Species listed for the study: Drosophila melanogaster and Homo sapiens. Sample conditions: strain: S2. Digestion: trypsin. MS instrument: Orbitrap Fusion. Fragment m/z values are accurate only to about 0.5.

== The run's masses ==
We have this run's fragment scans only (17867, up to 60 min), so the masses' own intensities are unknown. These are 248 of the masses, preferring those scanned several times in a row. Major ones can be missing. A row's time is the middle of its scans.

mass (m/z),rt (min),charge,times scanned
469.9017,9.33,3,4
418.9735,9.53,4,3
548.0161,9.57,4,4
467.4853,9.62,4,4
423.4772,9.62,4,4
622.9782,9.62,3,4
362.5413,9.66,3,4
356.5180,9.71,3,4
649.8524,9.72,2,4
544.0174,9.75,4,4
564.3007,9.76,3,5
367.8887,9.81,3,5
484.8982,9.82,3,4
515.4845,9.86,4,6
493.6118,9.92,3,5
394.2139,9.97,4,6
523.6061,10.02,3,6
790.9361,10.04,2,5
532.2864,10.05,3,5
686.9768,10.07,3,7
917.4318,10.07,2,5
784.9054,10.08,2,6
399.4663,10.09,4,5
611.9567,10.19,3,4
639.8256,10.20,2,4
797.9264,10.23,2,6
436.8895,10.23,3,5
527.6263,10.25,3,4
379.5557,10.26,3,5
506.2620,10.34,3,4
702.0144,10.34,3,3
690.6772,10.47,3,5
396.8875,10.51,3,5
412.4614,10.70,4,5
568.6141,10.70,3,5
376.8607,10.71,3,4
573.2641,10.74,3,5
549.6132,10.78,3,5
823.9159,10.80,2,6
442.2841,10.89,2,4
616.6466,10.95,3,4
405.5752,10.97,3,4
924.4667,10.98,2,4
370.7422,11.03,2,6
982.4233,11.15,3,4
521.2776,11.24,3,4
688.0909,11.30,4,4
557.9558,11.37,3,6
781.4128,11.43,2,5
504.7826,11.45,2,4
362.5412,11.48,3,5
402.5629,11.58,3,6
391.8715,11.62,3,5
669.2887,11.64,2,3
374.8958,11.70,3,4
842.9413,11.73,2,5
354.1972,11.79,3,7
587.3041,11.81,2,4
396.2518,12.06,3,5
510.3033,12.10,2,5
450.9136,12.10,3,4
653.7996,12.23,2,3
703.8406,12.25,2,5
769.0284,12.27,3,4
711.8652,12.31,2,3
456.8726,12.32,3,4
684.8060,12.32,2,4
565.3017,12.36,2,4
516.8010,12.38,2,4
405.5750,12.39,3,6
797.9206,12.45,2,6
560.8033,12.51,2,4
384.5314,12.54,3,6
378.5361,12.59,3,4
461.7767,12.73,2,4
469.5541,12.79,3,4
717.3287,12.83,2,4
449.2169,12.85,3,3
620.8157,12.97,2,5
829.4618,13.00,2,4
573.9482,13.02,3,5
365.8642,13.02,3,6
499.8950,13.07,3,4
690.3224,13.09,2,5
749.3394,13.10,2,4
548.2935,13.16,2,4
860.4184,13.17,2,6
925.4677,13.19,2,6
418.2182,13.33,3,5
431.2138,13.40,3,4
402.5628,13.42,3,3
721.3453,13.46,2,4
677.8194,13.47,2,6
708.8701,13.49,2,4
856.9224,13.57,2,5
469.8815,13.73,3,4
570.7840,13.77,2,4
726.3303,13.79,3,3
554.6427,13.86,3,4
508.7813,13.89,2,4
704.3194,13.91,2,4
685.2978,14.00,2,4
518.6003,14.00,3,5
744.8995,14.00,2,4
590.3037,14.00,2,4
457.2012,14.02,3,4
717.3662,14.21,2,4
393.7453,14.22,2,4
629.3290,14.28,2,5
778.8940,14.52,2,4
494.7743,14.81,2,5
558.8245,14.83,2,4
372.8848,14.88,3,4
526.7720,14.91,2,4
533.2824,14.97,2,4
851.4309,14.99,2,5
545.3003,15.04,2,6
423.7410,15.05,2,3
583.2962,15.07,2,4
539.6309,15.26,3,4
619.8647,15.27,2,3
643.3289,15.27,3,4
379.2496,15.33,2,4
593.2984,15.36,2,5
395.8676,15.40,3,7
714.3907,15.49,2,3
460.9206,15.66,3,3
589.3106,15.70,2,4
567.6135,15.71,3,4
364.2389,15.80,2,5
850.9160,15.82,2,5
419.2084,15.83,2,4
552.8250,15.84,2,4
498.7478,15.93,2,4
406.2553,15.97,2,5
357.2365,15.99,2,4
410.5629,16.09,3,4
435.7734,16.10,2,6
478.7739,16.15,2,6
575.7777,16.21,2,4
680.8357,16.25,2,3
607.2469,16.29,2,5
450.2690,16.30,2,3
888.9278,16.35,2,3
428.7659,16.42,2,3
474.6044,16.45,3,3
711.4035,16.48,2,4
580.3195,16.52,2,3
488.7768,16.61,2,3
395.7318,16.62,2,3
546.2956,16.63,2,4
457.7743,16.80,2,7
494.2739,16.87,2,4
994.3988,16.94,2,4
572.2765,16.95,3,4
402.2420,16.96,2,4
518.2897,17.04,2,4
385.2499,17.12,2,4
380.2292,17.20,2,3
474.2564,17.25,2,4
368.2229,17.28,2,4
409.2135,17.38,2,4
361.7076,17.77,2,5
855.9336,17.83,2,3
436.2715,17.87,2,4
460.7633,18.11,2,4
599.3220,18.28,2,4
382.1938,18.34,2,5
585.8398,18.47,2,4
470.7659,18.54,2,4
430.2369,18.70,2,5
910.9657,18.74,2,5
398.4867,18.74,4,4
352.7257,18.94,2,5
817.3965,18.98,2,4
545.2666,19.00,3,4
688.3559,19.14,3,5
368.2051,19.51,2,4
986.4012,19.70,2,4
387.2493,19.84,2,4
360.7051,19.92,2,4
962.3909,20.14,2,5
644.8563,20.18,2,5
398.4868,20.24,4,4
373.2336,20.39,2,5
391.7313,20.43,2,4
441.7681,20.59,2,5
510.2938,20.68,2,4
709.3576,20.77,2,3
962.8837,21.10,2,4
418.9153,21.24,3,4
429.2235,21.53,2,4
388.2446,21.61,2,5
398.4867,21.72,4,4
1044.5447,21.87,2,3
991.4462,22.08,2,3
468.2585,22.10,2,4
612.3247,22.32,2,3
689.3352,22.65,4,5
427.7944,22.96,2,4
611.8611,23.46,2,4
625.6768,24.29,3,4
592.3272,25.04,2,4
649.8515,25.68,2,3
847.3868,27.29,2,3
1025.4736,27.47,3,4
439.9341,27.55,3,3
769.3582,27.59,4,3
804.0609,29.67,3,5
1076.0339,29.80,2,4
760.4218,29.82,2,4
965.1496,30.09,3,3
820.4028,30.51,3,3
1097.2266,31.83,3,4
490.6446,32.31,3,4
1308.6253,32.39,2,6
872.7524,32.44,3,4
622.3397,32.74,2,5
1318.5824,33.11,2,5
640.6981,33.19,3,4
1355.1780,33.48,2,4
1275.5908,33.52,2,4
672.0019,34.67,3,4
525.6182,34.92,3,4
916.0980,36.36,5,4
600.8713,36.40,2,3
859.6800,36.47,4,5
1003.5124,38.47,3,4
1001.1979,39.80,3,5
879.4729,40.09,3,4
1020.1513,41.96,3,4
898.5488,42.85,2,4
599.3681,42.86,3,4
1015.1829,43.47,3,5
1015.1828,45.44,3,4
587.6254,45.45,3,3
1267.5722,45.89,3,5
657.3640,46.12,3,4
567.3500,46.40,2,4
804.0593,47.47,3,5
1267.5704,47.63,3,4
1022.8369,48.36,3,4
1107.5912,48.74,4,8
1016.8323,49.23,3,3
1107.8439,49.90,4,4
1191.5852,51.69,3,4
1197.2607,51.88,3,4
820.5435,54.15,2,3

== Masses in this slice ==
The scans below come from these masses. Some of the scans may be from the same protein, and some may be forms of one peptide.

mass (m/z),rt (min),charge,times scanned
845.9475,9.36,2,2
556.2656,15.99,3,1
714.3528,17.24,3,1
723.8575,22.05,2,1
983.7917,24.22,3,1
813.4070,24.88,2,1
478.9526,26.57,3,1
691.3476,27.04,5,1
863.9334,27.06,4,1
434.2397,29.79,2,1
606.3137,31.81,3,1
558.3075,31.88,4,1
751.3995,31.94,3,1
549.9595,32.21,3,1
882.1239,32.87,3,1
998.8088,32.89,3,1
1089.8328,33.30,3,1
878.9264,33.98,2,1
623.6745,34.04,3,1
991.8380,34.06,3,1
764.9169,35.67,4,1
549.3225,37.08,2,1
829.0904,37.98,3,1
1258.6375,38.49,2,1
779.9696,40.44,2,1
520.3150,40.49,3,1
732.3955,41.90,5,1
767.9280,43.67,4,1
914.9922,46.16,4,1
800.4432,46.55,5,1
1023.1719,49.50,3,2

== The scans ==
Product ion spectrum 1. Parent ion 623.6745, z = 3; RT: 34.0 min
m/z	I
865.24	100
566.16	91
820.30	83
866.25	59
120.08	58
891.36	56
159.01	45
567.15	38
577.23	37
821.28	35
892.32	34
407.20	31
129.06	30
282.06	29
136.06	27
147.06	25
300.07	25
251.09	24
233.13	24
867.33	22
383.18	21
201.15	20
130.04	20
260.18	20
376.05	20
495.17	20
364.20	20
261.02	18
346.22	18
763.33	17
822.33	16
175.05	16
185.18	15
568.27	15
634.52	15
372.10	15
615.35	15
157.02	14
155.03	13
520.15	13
Annotated peaks: y(1) at 147.06, y(2) at 260.18, y(3) at 407.20, y(4) at 520.15, y(5) at 577.23, y(6) at 763.33, y(7) at 820.30, y(8) at 891.36, b(2) at 251.09, b(3) at 364.20, b(4) at 495.17, b(5) at 566.16, b(8) at 865.24, y(1)-H2O at 129.06, b(2)-H2O at 233.13, b(3)-H2O at 346.22, F immonium at 120.08, W immonium at 159.01, b(5) iso1 at 567.15, y(7) iso1 at 821.28, b(8) iso1 at 866.25, y(8) iso1 at 892.32
Best candidate: HLLMAPSDIAGWGIFLK (high)
Source protein: Histone-lysine N-methyltransferase E(z) (E(z), P42124)

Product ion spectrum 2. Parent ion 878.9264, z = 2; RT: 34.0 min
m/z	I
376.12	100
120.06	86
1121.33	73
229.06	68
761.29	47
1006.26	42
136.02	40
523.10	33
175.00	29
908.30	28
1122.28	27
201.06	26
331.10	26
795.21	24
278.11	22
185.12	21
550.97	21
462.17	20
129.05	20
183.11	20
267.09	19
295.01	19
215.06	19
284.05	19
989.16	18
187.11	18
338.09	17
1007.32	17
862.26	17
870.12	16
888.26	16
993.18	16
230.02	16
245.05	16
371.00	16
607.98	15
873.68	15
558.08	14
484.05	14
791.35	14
Annotated peaks: y(2) at 278.11, y(4) at 462.17, y(7) at 761.29, y(8) at 862.26, y(10) at 1006.26, y(11) at 1121.33, b(2) at 229.06, b(3) at 376.12, b(4) at 523.10, y(1)-H2O at 129.05, a(2) at 201.06, prec-H2O^2 at 870.12, F immonium at 120.06, y(10) iso1 at 1007.32, y(11) iso1 at 1122.28
Best candidate: DLFFIDGSTPSDAIMK (high)
Source protein: Cell division cycle 14, isoform A (Cdc14, Q9VLW7)

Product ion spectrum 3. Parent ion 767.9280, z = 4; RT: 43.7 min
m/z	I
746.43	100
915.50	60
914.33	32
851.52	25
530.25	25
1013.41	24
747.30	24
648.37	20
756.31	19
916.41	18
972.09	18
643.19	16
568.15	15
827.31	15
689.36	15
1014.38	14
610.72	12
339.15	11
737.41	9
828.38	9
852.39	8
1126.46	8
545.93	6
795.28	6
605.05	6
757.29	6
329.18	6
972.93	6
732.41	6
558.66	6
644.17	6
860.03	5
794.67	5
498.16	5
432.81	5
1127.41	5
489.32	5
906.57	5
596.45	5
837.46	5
Annotated peaks: y(3) at 329.18, y(6) at 643.19, y(7) at 756.31, y(8) at 827.31, y(9) at 914.33, y(10) at 1013.41, y(11) at 1126.46, b(7)^2 at 432.81, b(8)^2 at 489.32, b(12)^2 at 689.36, b(13)^2 at 746.43, b(14)^2 at 795.28, b(15)^2 at 851.52, b(15)^3 at 568.15, b(16)^2 at 915.50, b(16)^3 at 610.72, b(17)^2 at 972.09, b(17)^3 at 648.37, y(16)-H2O^2 at 837.46, b(13)-H2O^2 at 737.41, y(5) or b(14)^3 at 530.25, y(6) iso1 at 644.17, y(7) iso1 at 757.29, y(8) iso1 at 828.38, y(10) iso1 at 1014.38, y(11) iso1 at 1127.41
Best candidate: HSFEIIHLLTGENPLQILVSAIINSGPR (high)
Source protein: Small ribosomal subunit protein uS7A (RpS5a, Q24186)

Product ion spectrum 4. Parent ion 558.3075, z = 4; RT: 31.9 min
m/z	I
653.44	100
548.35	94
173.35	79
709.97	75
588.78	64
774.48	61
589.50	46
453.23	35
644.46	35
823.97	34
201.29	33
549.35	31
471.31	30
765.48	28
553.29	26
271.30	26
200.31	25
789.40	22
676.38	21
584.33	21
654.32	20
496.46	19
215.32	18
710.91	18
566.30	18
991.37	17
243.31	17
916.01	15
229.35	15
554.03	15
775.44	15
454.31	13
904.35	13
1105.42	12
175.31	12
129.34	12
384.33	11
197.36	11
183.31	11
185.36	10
Annotated peaks: y(4) at 548.35, y(5) at 676.38, y(6) at 789.40, y(8)^2 at 496.46, y(9)^2 at 553.29, y(10)^2 at 588.78, y(11)^2 at 653.44, y(12)^2 at 709.97, y(13)^2 at 774.48, y(14)^2 at 823.97, y(16)^2 at 916.01, b(5) at 471.31, b(6) at 584.33, y(11)-H2O^2 at 644.46, y(13)-H2O^2 at 765.48, b(6)-H2O at 566.30, b(5)-H2O or y(7)^2 at 453.23, prec-H2O^4 at 554.03, y(4) iso1 at 549.35
Best candidate: SIAQALVELEANSDLKPYLR (high)
Source protein: Small ribosomal subunit protein eS7 (RpS7, Q9VA91)

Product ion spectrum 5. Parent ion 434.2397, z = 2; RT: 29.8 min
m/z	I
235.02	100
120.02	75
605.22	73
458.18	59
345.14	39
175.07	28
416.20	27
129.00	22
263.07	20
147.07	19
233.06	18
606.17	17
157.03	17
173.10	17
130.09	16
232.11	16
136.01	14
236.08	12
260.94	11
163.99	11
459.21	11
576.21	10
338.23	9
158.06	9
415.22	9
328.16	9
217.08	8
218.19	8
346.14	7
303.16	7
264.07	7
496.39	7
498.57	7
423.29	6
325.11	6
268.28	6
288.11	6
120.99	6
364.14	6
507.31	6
Annotated peaks: y(1) at 175.07, y(2) at 232.11, y(3) at 345.14, y(4) at 458.18, y(5) at 605.22, y(5)^2 at 303.16, b(2) at 263.07, y(1)-H2O at 157.03, y(3)-NH3 at 328.16, a(2) at 235.02, F immonium at 120.02, y(4) iso1 at 459.21, y(5) iso1 at 606.17
Best candidate: DFFLLGR (high)
Source protein: Gamma-tubulin complex component 4 homolog (Grip75, Q9VKU7)

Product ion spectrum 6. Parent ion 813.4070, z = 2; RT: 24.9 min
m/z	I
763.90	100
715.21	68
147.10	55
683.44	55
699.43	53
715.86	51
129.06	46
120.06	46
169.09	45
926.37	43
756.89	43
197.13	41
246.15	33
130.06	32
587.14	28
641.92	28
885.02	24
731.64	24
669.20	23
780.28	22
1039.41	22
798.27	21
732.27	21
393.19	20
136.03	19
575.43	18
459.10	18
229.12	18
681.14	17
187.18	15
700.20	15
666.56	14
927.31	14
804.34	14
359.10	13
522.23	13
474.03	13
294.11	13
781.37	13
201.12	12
Annotated peaks: y(1) at 147.10, y(2) at 246.15, y(3) at 393.19, y(4) at 522.23, y(5) at 669.20, y(6) at 798.27, y(7) at 926.37, y(8) at 1039.41, y(10)^2 at 641.92, y(11)^2 at 699.43, y(12)^2 at 756.89, b(4) at 459.10, b(5) at 587.14, y(1)-H2O at 129.06, y(6)-H2O at 780.28, y(9)-H2O^2 at 575.43, a(2) at 201.12, b(2) or y(2)-NH3 at 229.12, prec-H2O^2 at 804.34, F immonium at 120.06, y(6)-H2O iso1 at 781.37, y(7) iso1 at 927.31
Best candidate: IDDDQLKEFEFVK (high)
Source protein: ATP-dependent DNA helicase 2 subunit 1 (Irbp, Q23976)

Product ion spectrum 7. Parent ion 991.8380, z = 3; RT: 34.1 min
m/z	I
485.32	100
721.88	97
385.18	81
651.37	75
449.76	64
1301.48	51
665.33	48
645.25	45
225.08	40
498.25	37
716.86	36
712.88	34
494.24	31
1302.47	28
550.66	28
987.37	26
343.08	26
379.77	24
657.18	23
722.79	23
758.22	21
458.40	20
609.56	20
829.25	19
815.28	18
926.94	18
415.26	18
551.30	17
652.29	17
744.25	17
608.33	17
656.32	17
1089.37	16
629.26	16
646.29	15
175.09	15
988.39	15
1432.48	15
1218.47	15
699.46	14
Annotated peaks: y(1) at 175.09, y(3) at 385.18, y(4) at 498.25, y(5) at 645.25, y(6) at 744.25, y(7) at 815.28, y(9) at 1089.37, y(11) at 1301.48, y(11)^2 at 651.37, y(12) at 1432.48, y(12)^2 at 716.86, b(2) at 225.08, b(6) at 629.26, b(7) at 758.22, b(7)^2 at 379.77, b(8) at 829.25, b(8)^2 at 415.26, b(10) at 987.37, b(10)^2 at 494.24, b(11)^2 at 550.66, b(12)^2 at 608.33, b(13)^2 at 665.33, b(14)^2 at 721.88, b(13)-H2O^2 at 656.32, b(14)-H2O^2 at 712.88, y(5) iso1 at 646.29, b(10) iso1 at 988.39, y(11) iso1 at 1302.47
Best candidate: HSPPPLEASALDNIVMPDNC[+57.0215]AVFLPLR (high)
Source protein: ATP-dependent DNA helicase 2 subunit 1 (Irbp, Q23976)

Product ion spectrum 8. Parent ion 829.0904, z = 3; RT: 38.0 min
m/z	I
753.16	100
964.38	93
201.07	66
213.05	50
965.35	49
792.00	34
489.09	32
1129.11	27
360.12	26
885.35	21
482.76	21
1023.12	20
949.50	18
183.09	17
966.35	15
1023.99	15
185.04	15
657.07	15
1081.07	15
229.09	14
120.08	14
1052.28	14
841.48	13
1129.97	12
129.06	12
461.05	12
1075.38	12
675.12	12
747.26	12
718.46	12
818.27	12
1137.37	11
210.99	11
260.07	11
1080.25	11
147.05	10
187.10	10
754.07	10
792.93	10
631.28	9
Annotated peaks: y(1) at 147.05, y(2) at 260.07, y(3)^2 at 187.10, y(5) at 631.28, y(8) at 964.38, y(8)^2 at 482.76, y(12)^2 at 718.46, y(13)^2 at 792.00, y(14)^2 at 841.48, y(16)^2 at 949.50, y(17)^2 at 1023.12, y(19)^2 at 1129.11, y(19)^3 at 753.16, b(2) at 229.09, y(1)-H2O at 129.06, b(2)-H2O at 210.99, a(2) at 201.07, b(8)-H2O or y(15)^2 at 885.35, F immonium at 120.08, y(8) iso1 at 965.35
Best candidate: EVPDFESVFTELQPHVEELLK (high)
Source protein: RH42110p (Dmel\CG11123, Q7JX95)

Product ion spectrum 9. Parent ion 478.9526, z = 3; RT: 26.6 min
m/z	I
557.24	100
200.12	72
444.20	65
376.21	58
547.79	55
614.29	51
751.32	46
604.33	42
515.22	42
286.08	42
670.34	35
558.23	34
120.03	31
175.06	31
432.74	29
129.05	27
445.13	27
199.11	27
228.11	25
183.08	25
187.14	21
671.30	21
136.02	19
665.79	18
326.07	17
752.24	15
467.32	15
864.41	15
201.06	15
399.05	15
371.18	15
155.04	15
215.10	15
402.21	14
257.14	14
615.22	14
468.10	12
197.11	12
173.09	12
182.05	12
Annotated peaks: y(1) at 175.06, y(3) at 402.21, y(4) at 515.22, y(5) at 614.29, y(6) at 751.32, y(6)^2 at 376.21, y(7) at 864.41, y(7)^2 at 432.74, y(9)^2 at 547.79, y(10)^2 at 604.33, b(2) at 228.11, a(2) at 200.12, y(5) iso1 at 615.22, y(6) iso1 at 752.24
Best candidate: NLITEIHVLNLR (high)
Source protein: Gamma-tubulin complex component 4 homolog (Grip75, Q9VKU7)

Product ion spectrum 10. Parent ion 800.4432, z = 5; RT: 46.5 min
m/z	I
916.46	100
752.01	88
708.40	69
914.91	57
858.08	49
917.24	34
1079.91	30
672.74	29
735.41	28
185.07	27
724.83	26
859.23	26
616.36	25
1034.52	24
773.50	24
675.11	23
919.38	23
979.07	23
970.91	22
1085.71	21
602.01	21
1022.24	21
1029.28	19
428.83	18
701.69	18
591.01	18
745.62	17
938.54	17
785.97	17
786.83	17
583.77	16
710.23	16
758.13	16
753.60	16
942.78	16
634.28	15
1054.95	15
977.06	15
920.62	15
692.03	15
Annotated peaks: y(11)^2 at 616.36, y(13)^2 at 708.40, y(14)^2 at 752.01, y(16)^2 at 858.08, y(17)^2 at 914.91, b(16)^2 at 916.46, b(19)^2 at 1085.71, a(2) at 185.07
Best candidate: IVKHSFEIIHLLTGENPLQILVSAIINSGPREDSTR picked at isotope +1 (fairly high)
Source protein: Small ribosomal subunit protein uS7A (RpS5a, Q24186)

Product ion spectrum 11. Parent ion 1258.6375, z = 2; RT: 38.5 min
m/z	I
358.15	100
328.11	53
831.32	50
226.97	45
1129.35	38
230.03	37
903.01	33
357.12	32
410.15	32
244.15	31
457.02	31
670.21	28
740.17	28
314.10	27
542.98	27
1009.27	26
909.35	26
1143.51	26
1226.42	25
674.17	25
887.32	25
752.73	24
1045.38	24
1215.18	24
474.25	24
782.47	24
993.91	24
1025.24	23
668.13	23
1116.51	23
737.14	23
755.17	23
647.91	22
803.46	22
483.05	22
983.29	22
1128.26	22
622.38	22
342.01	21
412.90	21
Annotated peaks: y(3) at 358.15, y(4) at 457.02, y(8) at 831.32, y(11) at 1143.51, y(22)^2 at 1009.27, b(3) at 342.01, b(4) at 412.90, b(7) at 674.17, b(10) at 903.01, b(12) at 1045.38, b(13) at 1116.51, a(3) at 314.10
Best candidate: DPEASSSSAAAAAGTVAQILGGFVPNK (fairly high)
Source protein: ATP-dependent RNA helicase DHX15 homolog (Dhx15, Q7K3M5)

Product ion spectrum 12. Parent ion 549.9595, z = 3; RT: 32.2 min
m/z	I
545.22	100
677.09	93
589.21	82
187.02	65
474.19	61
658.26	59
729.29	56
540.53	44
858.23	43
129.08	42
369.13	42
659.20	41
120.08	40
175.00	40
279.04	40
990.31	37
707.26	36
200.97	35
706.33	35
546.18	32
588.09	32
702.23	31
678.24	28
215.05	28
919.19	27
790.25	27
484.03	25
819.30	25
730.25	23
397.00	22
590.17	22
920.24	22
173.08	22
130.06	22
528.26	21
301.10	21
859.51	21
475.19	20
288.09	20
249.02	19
Annotated peaks: y(1) at 175.00, y(2) at 288.09, y(3) at 474.19, y(4) at 545.22, y(5) at 658.26, y(6) at 729.29, y(7) at 858.23, b(2) at 301.10, b(6) at 677.09, b(7) at 790.25, b(8) at 919.19, b(9) at 990.31, b(5)-H2O or b(11)^2 at 588.09, F immonium at 120.08, y(3) iso1 at 475.19, y(4) iso1 at 546.18, b(6) iso1 at 678.24, y(6) iso1 at 730.25
Best candidate: HYGFTALEAIAWLR (high)
Source protein: Cell division cycle 14, isoform A (Cdc14, Q9VLW7)

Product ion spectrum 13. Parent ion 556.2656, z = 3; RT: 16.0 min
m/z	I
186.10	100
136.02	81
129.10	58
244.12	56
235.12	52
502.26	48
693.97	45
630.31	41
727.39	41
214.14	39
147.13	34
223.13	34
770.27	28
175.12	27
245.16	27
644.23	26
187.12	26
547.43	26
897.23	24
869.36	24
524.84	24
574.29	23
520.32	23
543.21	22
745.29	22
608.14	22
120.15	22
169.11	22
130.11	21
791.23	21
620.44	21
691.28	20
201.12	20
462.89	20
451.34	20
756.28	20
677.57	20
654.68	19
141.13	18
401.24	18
Annotated peaks: y(1) at 175.12, y(5) at 543.21, y(6) at 644.23, y(7) at 791.23, y(9)^2 at 524.84, y(10)^2 at 574.29, b(4) at 520.32, y(2)-H2O at 214.14, y(8)-H2O^2 at 451.34, b(4)-H2O at 502.26, a(2) at 235.12, F immonium at 120.15, Y immonium at 136.02
Best candidate: VYQEVEQFTHSSGR (fairly high)
Source protein: Gamma-tubulin complex component 4 homolog (Grip75, Q9VKU7)

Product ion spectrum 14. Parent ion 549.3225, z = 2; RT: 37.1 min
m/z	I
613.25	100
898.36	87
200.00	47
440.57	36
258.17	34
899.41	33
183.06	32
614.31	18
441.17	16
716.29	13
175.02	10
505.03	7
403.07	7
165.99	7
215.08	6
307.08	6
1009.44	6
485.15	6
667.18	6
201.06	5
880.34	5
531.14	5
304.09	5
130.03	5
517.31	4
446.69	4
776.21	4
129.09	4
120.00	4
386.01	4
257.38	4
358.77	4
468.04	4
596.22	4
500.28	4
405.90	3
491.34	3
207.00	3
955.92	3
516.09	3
Annotated peaks: y(7) at 898.36, y(8)^2 at 485.15, b(2) at 200.00, b(4) at 441.17, y(1)-H2O at 129.09, y(1)-NH3 at 130.03, y(7)-H2O at 880.34, b(2)-NH3 at 183.06, F immonium at 120.00, y(7) iso1 at 899.41
Best candidate: KALKFEFSK (low)
Source protein: AT21479p (ND-24L, Q9VVF0), if the peptide is right

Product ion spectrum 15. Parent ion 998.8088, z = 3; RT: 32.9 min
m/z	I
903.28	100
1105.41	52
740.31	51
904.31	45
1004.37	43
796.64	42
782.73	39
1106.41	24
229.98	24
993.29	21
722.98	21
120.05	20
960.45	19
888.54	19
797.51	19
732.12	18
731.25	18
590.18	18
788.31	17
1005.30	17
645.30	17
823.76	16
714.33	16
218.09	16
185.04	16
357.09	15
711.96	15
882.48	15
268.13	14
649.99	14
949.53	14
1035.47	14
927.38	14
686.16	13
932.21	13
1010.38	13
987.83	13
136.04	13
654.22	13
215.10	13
Annotated peaks: y(2) at 218.09, y(5) at 590.18, y(8) at 903.28, y(9) at 1004.37, y(10) at 1105.41, y(26)^3 at 960.45, b(2) at 229.98, b(8) at 932.21, b(11)^2 at 654.22, b(12)^2 at 711.96, b(13)^2 at 740.31, b(13)-H2O^2 at 731.25, y(12)^2 or b(11)-H2O^2 at 645.30, y(7)-H2O or b(14)-NH3^2 at 788.31, b(14)^2 or y(22)^3 at 796.64, F immonium at 120.05, Y immonium at 136.04, y(8) iso1 at 904.31, y(9) iso1 at 1005.30, y(10) iso1 at 1106.41
Best candidate: DNVYDHTSNNFDGIIALTTPTDSWVAK (high)
Source protein: Transcription elongation factor SPT4 (spt4, Q9TVQ5)

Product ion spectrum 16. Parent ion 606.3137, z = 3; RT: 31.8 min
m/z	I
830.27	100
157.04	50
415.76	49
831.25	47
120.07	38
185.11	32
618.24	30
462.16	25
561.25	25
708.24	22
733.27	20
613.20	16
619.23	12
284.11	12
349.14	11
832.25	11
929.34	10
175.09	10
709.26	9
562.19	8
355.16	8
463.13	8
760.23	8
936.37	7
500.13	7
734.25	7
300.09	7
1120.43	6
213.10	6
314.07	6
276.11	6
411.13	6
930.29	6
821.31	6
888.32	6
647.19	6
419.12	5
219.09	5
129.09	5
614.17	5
Annotated peaks: y(1) at 175.09, y(3) at 419.12, y(5) at 618.24, y(6) at 733.27, y(7) at 830.27, y(7)^2 at 415.76, y(8) at 929.34, b(2) at 185.11, b(3) at 314.07, b(6) at 613.20, b(7) at 760.23, b(8) at 888.32, a(2) or y(1)-H2O at 157.04, F immonium at 120.07, b(6) iso1 at 614.17, y(5) iso1 at 619.23, y(6) iso1 at 734.25, y(7) iso1 at 831.25, y(8) iso1 at 930.29
Best candidate: AIELDAFQVPDAQMLR (high)
Source protein: ATP-dependent DNA helicase 2 subunit 1 (Irbp, Q23976)

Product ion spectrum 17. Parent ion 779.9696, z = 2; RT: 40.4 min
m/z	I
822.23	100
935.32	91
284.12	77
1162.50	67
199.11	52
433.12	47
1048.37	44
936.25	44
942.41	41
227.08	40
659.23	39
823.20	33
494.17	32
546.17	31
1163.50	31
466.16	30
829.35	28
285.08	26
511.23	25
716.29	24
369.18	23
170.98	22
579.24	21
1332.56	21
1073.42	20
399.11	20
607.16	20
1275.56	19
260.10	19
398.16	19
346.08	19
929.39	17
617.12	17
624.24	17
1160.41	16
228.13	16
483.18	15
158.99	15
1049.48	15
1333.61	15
Annotated peaks: y(3) at 346.08, y(4) at 433.12, y(5) at 546.17, y(6) at 659.23, y(7) at 822.23, y(8) at 935.32, y(9) at 1048.37, y(10) at 1162.50, y(11) at 1275.56, y(12) at 1332.56, b(2) at 227.08, b(3) at 284.12, b(5) at 511.23, b(6) at 624.24, b(5)-NH3 at 494.17, b(6)-NH3 at 607.16, a(2) at 199.11, a(4) at 369.18, a(5) at 483.18, y(7) iso1 at 823.20, y(8) iso1 at 936.25, y(9) iso1 at 1049.48, y(10) iso1 at 1163.50, y(12) iso1 at 1333.61
Best candidate: LLGLNLLYLLSGNR (high)
Source protein: 26S proteasome non-ATPase regulatory subunit 8 (Rpn12, Q9V436)

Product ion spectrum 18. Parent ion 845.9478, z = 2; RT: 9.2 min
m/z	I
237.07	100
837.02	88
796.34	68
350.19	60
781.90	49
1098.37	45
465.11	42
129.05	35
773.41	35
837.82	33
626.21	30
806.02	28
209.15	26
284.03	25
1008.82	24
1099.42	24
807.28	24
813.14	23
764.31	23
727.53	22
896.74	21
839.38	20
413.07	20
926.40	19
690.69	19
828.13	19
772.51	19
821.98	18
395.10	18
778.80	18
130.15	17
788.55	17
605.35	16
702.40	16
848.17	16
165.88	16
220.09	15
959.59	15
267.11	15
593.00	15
Annotated peaks: y(2) at 284.03, y(3) at 413.07, y(9) at 1098.37, y(13)^2 at 796.34, b(2) at 237.07, b(3) at 350.19, b(4) at 465.11, y(1)-H2O at 129.05, y(2)-NH3 at 267.11, y(3)-H2O at 395.10, y(7)-NH3 at 839.38, a(2) at 209.15, a(7) at 807.28, prec-H2O^2 at 837.02, y(9) iso1 at 1099.42
Best candidate: VHLDKNQQTTIEHK (high)
Source protein: Small ribosomal subunit protein eS7 (RpS7, Q9VA91)

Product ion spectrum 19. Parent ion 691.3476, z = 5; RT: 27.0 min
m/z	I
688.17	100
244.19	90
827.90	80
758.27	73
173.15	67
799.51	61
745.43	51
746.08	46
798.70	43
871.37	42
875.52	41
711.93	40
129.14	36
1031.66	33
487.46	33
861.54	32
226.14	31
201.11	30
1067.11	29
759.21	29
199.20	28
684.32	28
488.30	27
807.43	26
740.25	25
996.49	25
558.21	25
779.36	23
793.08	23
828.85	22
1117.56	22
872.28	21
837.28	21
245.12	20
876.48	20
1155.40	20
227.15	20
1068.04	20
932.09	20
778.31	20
Annotated peaks: y(2) at 244.19, y(7) at 837.28, y(14)^2 at 875.52, y(15)^2 at 932.09, y(16)^2 at 996.49, y(17)^2 at 1031.66, y(18)^2 at 1067.11, y(18)^3 at 711.93, y(19)^2 at 1117.56, y(19)^3 at 745.43, y(20)^3 at 798.70, y(21)^3 at 827.90, y(22)^3 at 861.54, b(2) at 201.11, b(5) at 558.21, b(7) at 758.27, b(8) at 871.37, y(1)-H2O at 129.14, y(2)-H2O at 226.14, b(7)-H2O at 740.25, a(2) at 173.15, b(7) iso1 at 759.21, b(8) iso1 at 872.28
Best candidate: SLNKDEALTSC[+57.0215]TAAQLHFILQHHFDVTMPK (high)
Source protein: ATP-dependent DNA helicase 2 subunit 1 (Irbp, Q23976)

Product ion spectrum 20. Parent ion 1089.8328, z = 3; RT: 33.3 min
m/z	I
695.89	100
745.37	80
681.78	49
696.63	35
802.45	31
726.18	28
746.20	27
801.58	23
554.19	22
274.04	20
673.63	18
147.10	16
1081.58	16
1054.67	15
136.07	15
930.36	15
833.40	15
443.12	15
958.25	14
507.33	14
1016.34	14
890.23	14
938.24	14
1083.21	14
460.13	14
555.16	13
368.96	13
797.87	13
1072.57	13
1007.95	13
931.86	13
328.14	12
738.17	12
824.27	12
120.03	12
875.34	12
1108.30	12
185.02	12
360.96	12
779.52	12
Annotated peaks: y(1) at 147.10, y(4) at 554.19, y(8) at 1108.30, y(13)^2 at 833.40, y(14)^2 at 890.23, y(16)^2 at 1007.95, y(17)^2 at 1081.58, b(3) at 274.04, b(12)^2 at 695.89, b(13)^2 at 745.37, F immonium at 120.03, Y immonium at 136.07
Best candidate: ASDLEGKEFEFHVIPMVDDFDYEPFYK (fairly high)
Source protein: ATP-dependent DNA helicase 2 subunit 1 (Irbp, Q23976)

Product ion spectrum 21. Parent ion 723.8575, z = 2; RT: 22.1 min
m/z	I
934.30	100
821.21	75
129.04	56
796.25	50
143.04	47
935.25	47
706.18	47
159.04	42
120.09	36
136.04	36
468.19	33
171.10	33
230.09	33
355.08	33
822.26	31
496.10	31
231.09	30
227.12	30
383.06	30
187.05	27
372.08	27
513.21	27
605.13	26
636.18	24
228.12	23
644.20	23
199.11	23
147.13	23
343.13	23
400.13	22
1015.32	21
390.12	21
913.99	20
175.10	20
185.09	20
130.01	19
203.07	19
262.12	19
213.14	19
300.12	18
Annotated peaks: y(1) at 147.13, y(2) at 262.12, y(3) at 390.12, y(5) at 605.13, y(6) at 706.18, y(7) at 821.21, y(8) at 934.30, y(8)^2 at 468.19, b(2) at 171.10, b(4) at 400.13, b(5) at 513.21, y(1)-H2O at 129.04, b(4)-NH3 at 383.06, b(5)-NH3 at 496.10, a(2) at 143.04, a(4) or y(3)-H2O at 372.08, y(7) iso1 at 822.26, y(8) iso1 at 935.25
Best candidate: GLDNLLDTSQQDK (high)
Source protein: ATP-dependent DNA helicase 2 subunit 1 (Irbp, Q23976)

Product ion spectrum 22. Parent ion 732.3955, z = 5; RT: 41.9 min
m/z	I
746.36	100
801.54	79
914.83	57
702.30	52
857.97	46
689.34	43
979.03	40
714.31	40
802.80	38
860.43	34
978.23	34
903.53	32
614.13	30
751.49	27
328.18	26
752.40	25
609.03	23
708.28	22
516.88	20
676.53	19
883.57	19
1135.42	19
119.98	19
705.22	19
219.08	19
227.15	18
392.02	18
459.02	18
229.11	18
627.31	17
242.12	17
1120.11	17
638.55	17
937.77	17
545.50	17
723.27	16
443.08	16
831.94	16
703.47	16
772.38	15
Annotated peaks: y(7) at 860.43, y(13)^2 at 708.28, y(15)^2 at 801.54, y(16)^2 at 857.97, y(17)^2 at 914.83, b(5) at 614.13, b(12)^2 at 689.34, b(13)^2 or y(6)-NH3 at 746.36, F immonium at 119.98
Best candidate: HSFEIIHLLTGENPLQILVSAIINSGPREDSTR picked at isotope +1 (fairly high)
Source protein: Small ribosomal subunit protein uS7A (RpS5a, Q24186)

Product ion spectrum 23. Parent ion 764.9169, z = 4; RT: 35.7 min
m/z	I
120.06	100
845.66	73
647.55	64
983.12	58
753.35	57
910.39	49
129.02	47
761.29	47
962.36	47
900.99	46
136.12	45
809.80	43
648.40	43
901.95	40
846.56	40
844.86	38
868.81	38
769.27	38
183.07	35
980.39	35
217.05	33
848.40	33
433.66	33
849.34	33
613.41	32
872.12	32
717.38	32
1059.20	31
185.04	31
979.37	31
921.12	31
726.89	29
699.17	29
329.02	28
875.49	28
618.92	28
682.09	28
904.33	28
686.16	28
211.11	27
Annotated peaks: y(14)^2 at 753.35, y(15)^2 at 809.80, y(16)^2 at 845.66, y(18)^2 at 983.12, y(24)^3 at 868.81, b(7) at 769.27, b(8)^2 at 433.66, b(9) at 979.37, y(1)-H2O at 129.02, b(17)-NH3^2 at 904.33, a(3) at 329.02, F immonium at 120.06
Best candidate: DKLPFPAPIIFQAISANFPDKGTAQELK (fairly high)
Source protein: Histone-lysine N-methyltransferase E(z) (E(z), P42124)

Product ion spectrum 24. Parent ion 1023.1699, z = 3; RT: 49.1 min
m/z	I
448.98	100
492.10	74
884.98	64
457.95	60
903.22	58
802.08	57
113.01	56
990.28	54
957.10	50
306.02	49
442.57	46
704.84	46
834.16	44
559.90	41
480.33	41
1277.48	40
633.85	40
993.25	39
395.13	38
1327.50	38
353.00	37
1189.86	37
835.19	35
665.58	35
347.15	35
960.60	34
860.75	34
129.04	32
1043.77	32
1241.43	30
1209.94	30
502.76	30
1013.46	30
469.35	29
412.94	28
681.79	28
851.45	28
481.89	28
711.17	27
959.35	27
Annotated peaks: nothing assigned
Best candidate: no confident match

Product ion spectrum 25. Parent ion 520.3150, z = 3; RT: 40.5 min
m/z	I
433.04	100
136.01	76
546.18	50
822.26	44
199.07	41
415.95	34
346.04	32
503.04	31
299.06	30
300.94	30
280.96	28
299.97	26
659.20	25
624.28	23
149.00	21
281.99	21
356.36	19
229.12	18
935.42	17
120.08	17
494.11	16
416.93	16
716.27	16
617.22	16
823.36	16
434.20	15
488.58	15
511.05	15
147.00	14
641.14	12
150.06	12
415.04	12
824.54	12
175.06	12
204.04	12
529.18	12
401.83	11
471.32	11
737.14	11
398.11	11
Same neutral mass as scan 17, at another charge and at about the same time. The peaks in common include that scan's b(5), b(6), y(3), y(4), y(5), y(6), y(7) and y(8).
Annotated peaks: y(1) at 175.06, y(3) at 346.04, y(4) at 433.04, y(5) at 546.18, y(6) at 659.20, y(7) at 822.26, y(8) at 935.42, b(5) at 511.05, b(6) at 624.28, y(4)-H2O at 415.04, y(5)-NH3 at 529.18, b(5)-NH3 at 494.11, a(2) at 199.07, Y immonium at 136.01, y(4) iso1 at 434.20, y(7) iso1 at 823.36
Best candidate: LLGLNLLYLLSGNR (high)
Source protein: 26S proteasome non-ATPase regulatory subunit 8 (Rpn12, Q9V436)

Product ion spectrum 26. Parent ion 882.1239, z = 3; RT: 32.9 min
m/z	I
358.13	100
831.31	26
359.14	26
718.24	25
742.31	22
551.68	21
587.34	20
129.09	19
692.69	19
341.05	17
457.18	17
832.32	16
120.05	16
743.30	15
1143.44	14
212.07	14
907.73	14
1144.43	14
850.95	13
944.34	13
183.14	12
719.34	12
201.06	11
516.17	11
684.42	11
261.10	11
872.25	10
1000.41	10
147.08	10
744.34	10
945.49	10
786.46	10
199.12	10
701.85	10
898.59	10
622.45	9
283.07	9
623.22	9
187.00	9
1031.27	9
Relative to scan 11, the neutral mass is about 128.09 Da heavier. Recurring here: scan 11's y(3), y(4), y(8) and y(11). Shifted by that mass: that scan's b(10) to 1031.27 (b(11) here).
Annotated peaks: y(1) at 147.08, y(2) at 261.10, y(3) at 358.13, y(4) at 457.18, y(7) at 718.24, y(8) at 831.31, y(9) at 944.34, y(11) at 1143.44, b(3) at 341.05, b(11) at 1031.27, b(11)^2 at 516.17, b(12)^2 at 551.68, b(13)^2 at 587.34, b(16)^2 at 701.85, b(19)^2 at 850.95, b(20)^2 at 907.73, b(9)-NH3 at 872.25, b(16)-H2O^2 at 692.69, b(17)-H2O^2 at 742.31, F immonium at 120.05, y(3) iso1 at 359.14, y(7) iso1 at 719.34, y(8) iso1 at 832.32, y(9) iso1 at 945.49
Best candidate: KDPEASSSSAAAAAGTVAQILGGFVPNK (high)
Source protein: ATP-dependent RNA helicase DHX15 homolog (Dhx15, Q7K3M5)

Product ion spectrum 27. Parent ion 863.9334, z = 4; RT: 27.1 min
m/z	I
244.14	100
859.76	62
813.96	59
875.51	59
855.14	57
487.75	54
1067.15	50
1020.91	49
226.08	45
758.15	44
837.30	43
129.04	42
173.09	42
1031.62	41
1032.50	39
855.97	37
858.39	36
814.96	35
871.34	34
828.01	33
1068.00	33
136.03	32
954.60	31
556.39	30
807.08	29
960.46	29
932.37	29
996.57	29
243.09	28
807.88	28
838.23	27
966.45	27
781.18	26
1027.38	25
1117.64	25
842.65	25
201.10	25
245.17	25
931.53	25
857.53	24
The same neutral mass as scan 19, at another charge and at about the same time. Shared peaks include scan 19's y(2), y(7), y(14)^2, y(15)^2, y(17)^2, y(18)^2, y(19)^2 and y(21)^3.
Annotated peaks: y(2) at 244.14, y(7) at 837.30, y(8)^2 at 487.75, y(9)^2 at 556.39, y(13)^2 at 807.08, y(14)^2 at 875.51, y(15)^2 at 932.37, y(17)^2 at 1031.62, y(18)^2 at 1067.15, y(19)^2 at 1117.64, y(21)^3 at 828.01, b(2) at 201.10, b(7) at 758.15, b(8) at 871.34, y(1)-H2O at 129.04, y(2)-H2O at 226.08, a(2) at 173.09, y(7) iso1 at 838.23
Best candidate: SLNKDEALTSC[+57.0215]TAAQLHFILQHHFDVTMPK (high)
Source protein: ATP-dependent DNA helicase 2 subunit 1 (Irbp, Q23976)

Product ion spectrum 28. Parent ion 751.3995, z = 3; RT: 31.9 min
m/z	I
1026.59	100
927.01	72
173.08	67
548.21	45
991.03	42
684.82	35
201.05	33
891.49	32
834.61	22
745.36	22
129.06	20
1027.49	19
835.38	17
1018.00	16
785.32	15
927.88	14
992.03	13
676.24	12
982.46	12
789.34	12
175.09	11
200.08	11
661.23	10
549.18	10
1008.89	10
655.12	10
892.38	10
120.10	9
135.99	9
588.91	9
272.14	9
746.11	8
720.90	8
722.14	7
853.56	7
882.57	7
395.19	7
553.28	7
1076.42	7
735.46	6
Against scan 4, the neutral mass is about 21.98 Da heavier. The peaks in common include that scan's y(4), y(5), y(6), y(9)^2 and y(10)^2. Shifted by that mass, divided by the ion's charge: that scan's y(13)^2 to 785.32, y(16)^2 to 927.01.
Annotated peaks: y(1) at 175.09, y(4) at 548.21, y(5) at 676.24, y(6) at 789.34, y(6)^2 at 395.19, y(9)^2 at 553.28, y(10)^2 at 588.91, y(13)^2 at 785.32, y(15)^2 at 891.49, y(16)^2 at 927.01, y(17)^2 at 991.03, y(17)^3 at 661.23, y(18)^2 at 1026.59, y(18)^3 at 684.82, b(2) at 201.05, b(3) at 272.14, b(10) at 1076.42, y(15)-H2O^2 at 882.57, a(2) at 173.08, b(8) or y(14)^2 at 834.61, y(18)-NH3^2 or y(18)-H2O^2 at 1018.00, prec-H2O^3 at 745.36, Y immonium at 135.99, y(4) iso1 at 549.18
Best candidate: SIAQALVELEANSDLKPYLR with a sodium ion in place of a proton (+21.982 Da); the site is not settled (fairly high)
Source protein: Small ribosomal subunit protein eS7 (RpS7, Q9VA91)

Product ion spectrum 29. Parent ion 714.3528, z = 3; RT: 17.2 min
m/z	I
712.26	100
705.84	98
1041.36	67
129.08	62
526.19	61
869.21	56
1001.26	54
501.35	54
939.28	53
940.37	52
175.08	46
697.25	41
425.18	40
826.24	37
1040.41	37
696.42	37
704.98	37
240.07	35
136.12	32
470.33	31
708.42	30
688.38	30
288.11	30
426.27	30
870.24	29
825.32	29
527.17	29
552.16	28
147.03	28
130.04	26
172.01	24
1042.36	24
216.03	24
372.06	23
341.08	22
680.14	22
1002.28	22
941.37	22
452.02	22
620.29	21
Annotated peaks: y(1) at 147.03, y(8) at 1001.26, y(8)^2 at 501.35, b(3) at 372.06, b(5) at 526.19, b(9) at 869.21, prec-H2O^3 at 708.42, Y immonium at 136.12, b(5) iso1 at 527.17, b(9) iso1 at 870.24, y(8) iso1 at 1002.28
Best candidate: AYHPGNTAGVATPDQQTVWK (fairly high)
Source protein: Probable cytosolic iron-sulfur protein assembly protein Ciao1 (Ciao1, Q7K1Y4)

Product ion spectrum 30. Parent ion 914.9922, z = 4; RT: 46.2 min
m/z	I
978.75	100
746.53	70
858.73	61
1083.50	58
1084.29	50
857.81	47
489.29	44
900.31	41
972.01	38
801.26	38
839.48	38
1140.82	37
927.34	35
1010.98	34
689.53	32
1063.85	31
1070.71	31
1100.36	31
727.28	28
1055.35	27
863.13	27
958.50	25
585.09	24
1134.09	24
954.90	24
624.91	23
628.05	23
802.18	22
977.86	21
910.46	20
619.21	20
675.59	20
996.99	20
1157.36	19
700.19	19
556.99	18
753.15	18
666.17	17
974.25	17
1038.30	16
Against scan 3, the neutral mass is about 588.26 Da heavier. The peaks in common include that scan's b(8)^2, b(12)^2, b(13)^2 and b(17)^2.
Annotated peaks: y(16)^2 at 857.81, y(18)^2 at 978.75, y(20)^2 at 1083.50, y(21)^2 at 1140.82, b(6) at 727.28, b(8)^2 at 489.29, b(11)^2 at 624.91, b(12)^2 at 689.53, b(13)^2 at 746.53, b(17)^2 at 972.01, b(21)^2 at 1157.36, prec-H2O^4 at 910.46
Best candidate: HSFEIIHLLTGENPLQILVSAIINSGPREDSTR (fairly high)
Source protein: Small ribosomal subunit protein uS7A (RpS5a, Q24186)

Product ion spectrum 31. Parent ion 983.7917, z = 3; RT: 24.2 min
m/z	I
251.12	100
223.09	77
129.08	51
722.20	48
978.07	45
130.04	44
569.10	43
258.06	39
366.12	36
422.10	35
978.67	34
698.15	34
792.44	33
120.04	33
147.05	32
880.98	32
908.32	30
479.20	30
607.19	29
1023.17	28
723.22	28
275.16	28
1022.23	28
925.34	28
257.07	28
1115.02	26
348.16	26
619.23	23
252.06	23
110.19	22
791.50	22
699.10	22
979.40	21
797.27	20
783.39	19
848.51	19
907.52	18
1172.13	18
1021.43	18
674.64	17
Annotated peaks: y(1) at 147.05, y(2) at 275.16, y(3) at 422.10, y(4) at 569.10, y(5) at 698.15, y(6) at 797.27, y(7) at 925.34, y(13)^2 at 792.44, y(15)^2 at 907.52, y(17)^2 at 1021.43, y(19)^2 at 1172.13, b(2) at 251.12, b(3) at 366.12, b(4) at 479.20, b(5) at 607.19, b(6) at 722.20, b(7) at 908.32, b(8) at 1022.23, b(10)^2 at 619.23, b(13)^2 at 791.50, y(1)-H2O at 129.08, y(2)-H2O at 257.07, y(13)-H2O^2 at 783.39, b(3)-H2O at 348.16, a(2) at 223.09, prec-H2O^3 at 978.07, F immonium at 120.04, b(6) iso1 at 723.22
Best candidate: HLDLQDWNNTENTADEQKVEFFQK (high)
Source protein: ATP-dependent DNA helicase 2 subunit 1 (Irbp, Q23976)

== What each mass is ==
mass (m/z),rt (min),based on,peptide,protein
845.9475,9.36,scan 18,VHLDKNQQTTIEHK,RpS7
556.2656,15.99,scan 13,VYQEVEQFTHSSGR,Grip75
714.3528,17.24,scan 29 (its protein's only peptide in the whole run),AYHPGNTAGVATPDQQTVWK,Ciao1 (rests on one peptide)
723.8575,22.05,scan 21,GLDNLLDTSQQDK,Irbp
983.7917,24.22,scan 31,HLDLQDWNNTENTADEQKVEFFQK,Irbp
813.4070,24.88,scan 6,IDDDQLKEFEFVK,Irbp
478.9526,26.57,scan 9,NLITEIHVLNLR,Grip75
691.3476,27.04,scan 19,SLNKDEALTSC[+57.0215]TAAQLHFILQHHFDVTMPK,Irbp
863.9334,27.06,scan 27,SLNKDEALTSC[+57.0215]TAAQLHFILQHHFDVTMPK,Irbp
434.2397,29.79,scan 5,DFFLLGR,Grip75
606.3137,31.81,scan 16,AIELDAFQVPDAQMLR,Irbp
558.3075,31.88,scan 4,SIAQALVELEANSDLKPYLR,RpS7
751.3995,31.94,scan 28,SIAQALVELEANSDLKPYLR with a sodium ion in place of a proton (+21.982 Da) (unlocalised),RpS7
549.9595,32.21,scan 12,HYGFTALEAIAWLR,Cdc14
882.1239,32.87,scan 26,KDPEASSSSAAAAAGTVAQILGGFVPNK,Dhx15
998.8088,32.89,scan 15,DNVYDHTSNNFDGIIALTTPTDSWVAK,spt4
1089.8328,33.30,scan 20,ASDLEGKEFEFHVIPMVDDFDYEPFYK,Irbp
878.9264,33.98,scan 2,DLFFIDGSTPSDAIMK,Cdc14
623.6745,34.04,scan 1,HLLMAPSDIAGWGIFLK,E(z)
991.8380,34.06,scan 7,HSPPPLEASALDNIVMPDNC[+57.0215]AVFLPLR,Irbp
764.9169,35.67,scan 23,DKLPFPAPIIFQAISANFPDKGTAQELK,E(z)
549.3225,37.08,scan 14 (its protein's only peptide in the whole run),KALKFEFSK (only a guess),"ND-24L, if the peptide is right (rests on one peptide)"
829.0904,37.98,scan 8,EVPDFESVFTELQPHVEELLK,RH42110p (Q7JX95)
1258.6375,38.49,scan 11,DPEASSSSAAAAAGTVAQILGGFVPNK,Dhx15
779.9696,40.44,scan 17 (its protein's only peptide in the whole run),LLGLNLLYLLSGNR,Rpn12 (rests on one peptide)
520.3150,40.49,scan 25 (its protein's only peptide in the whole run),LLGLNLLYLLSGNR,Rpn12 (rests on one peptide)
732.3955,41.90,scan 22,HSFEIIHLLTGENPLQILVSAIINSGPREDSTR picked at isotope +1,RpS5a
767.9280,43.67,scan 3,HSFEIIHLLTGENPLQILVSAIINSGPR,RpS5a
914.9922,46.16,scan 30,HSFEIIHLLTGENPLQILVSAIINSGPREDSTR,RpS5a
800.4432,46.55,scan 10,IVKHSFEIIHLLTGENPLQILVSAIINSGPREDSTR picked at isotope +1,RpS5a
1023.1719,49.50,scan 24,not assigned,-

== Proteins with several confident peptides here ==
- Scans 1 and 23: 2 peptides of Histone-lysine N-methyltransferase E(z) (E(z), P42124). These scans cover residues 256-283 and 627-643 of its 760 residues.
- Scans 2 and 12: 2 peptides of Cell division cycle 14, isoform A (Cdc14, Q9VLW7). These scans cover residues 251-266 and 301-314 of its 1052 residues.
- Scans 3, 10, 22 and 30: 3 peptides of Small ribosomal subunit protein uS7A (RpS5a, Q24186). These scans cover residues 116-151 of its 228 residues.
- Scans 4, 18 and 28: 2 peptides of Small ribosomal subunit protein eS7 (RpS7, Q9VA91). These scans cover residues 21-40 and 154-167 of its 194 residues.
- Scans 5, 9 and 13: 3 peptides of Gamma-tubulin complex component 4 homolog (Grip75, Q9VKU7). These scans cover residues 49-62, 131-142 and 352-358 of its 650 residues.
- Scans 6, 7, 16, 19, 20, 21, 27 and 31: 7 peptides of ATP-dependent DNA helicase 2 subunit 1 (Irbp, Q23976). These scans cover residues 82-108, 191-217, 225-240, 460-483, 522-534 and 573-615 of its 631 residues.
- Scans 11 and 26: 2 peptides of ATP-dependent RNA helicase DHX15 homolog (Dhx15, Q7K3M5). These scans cover residues 18-45 of its 729 residues.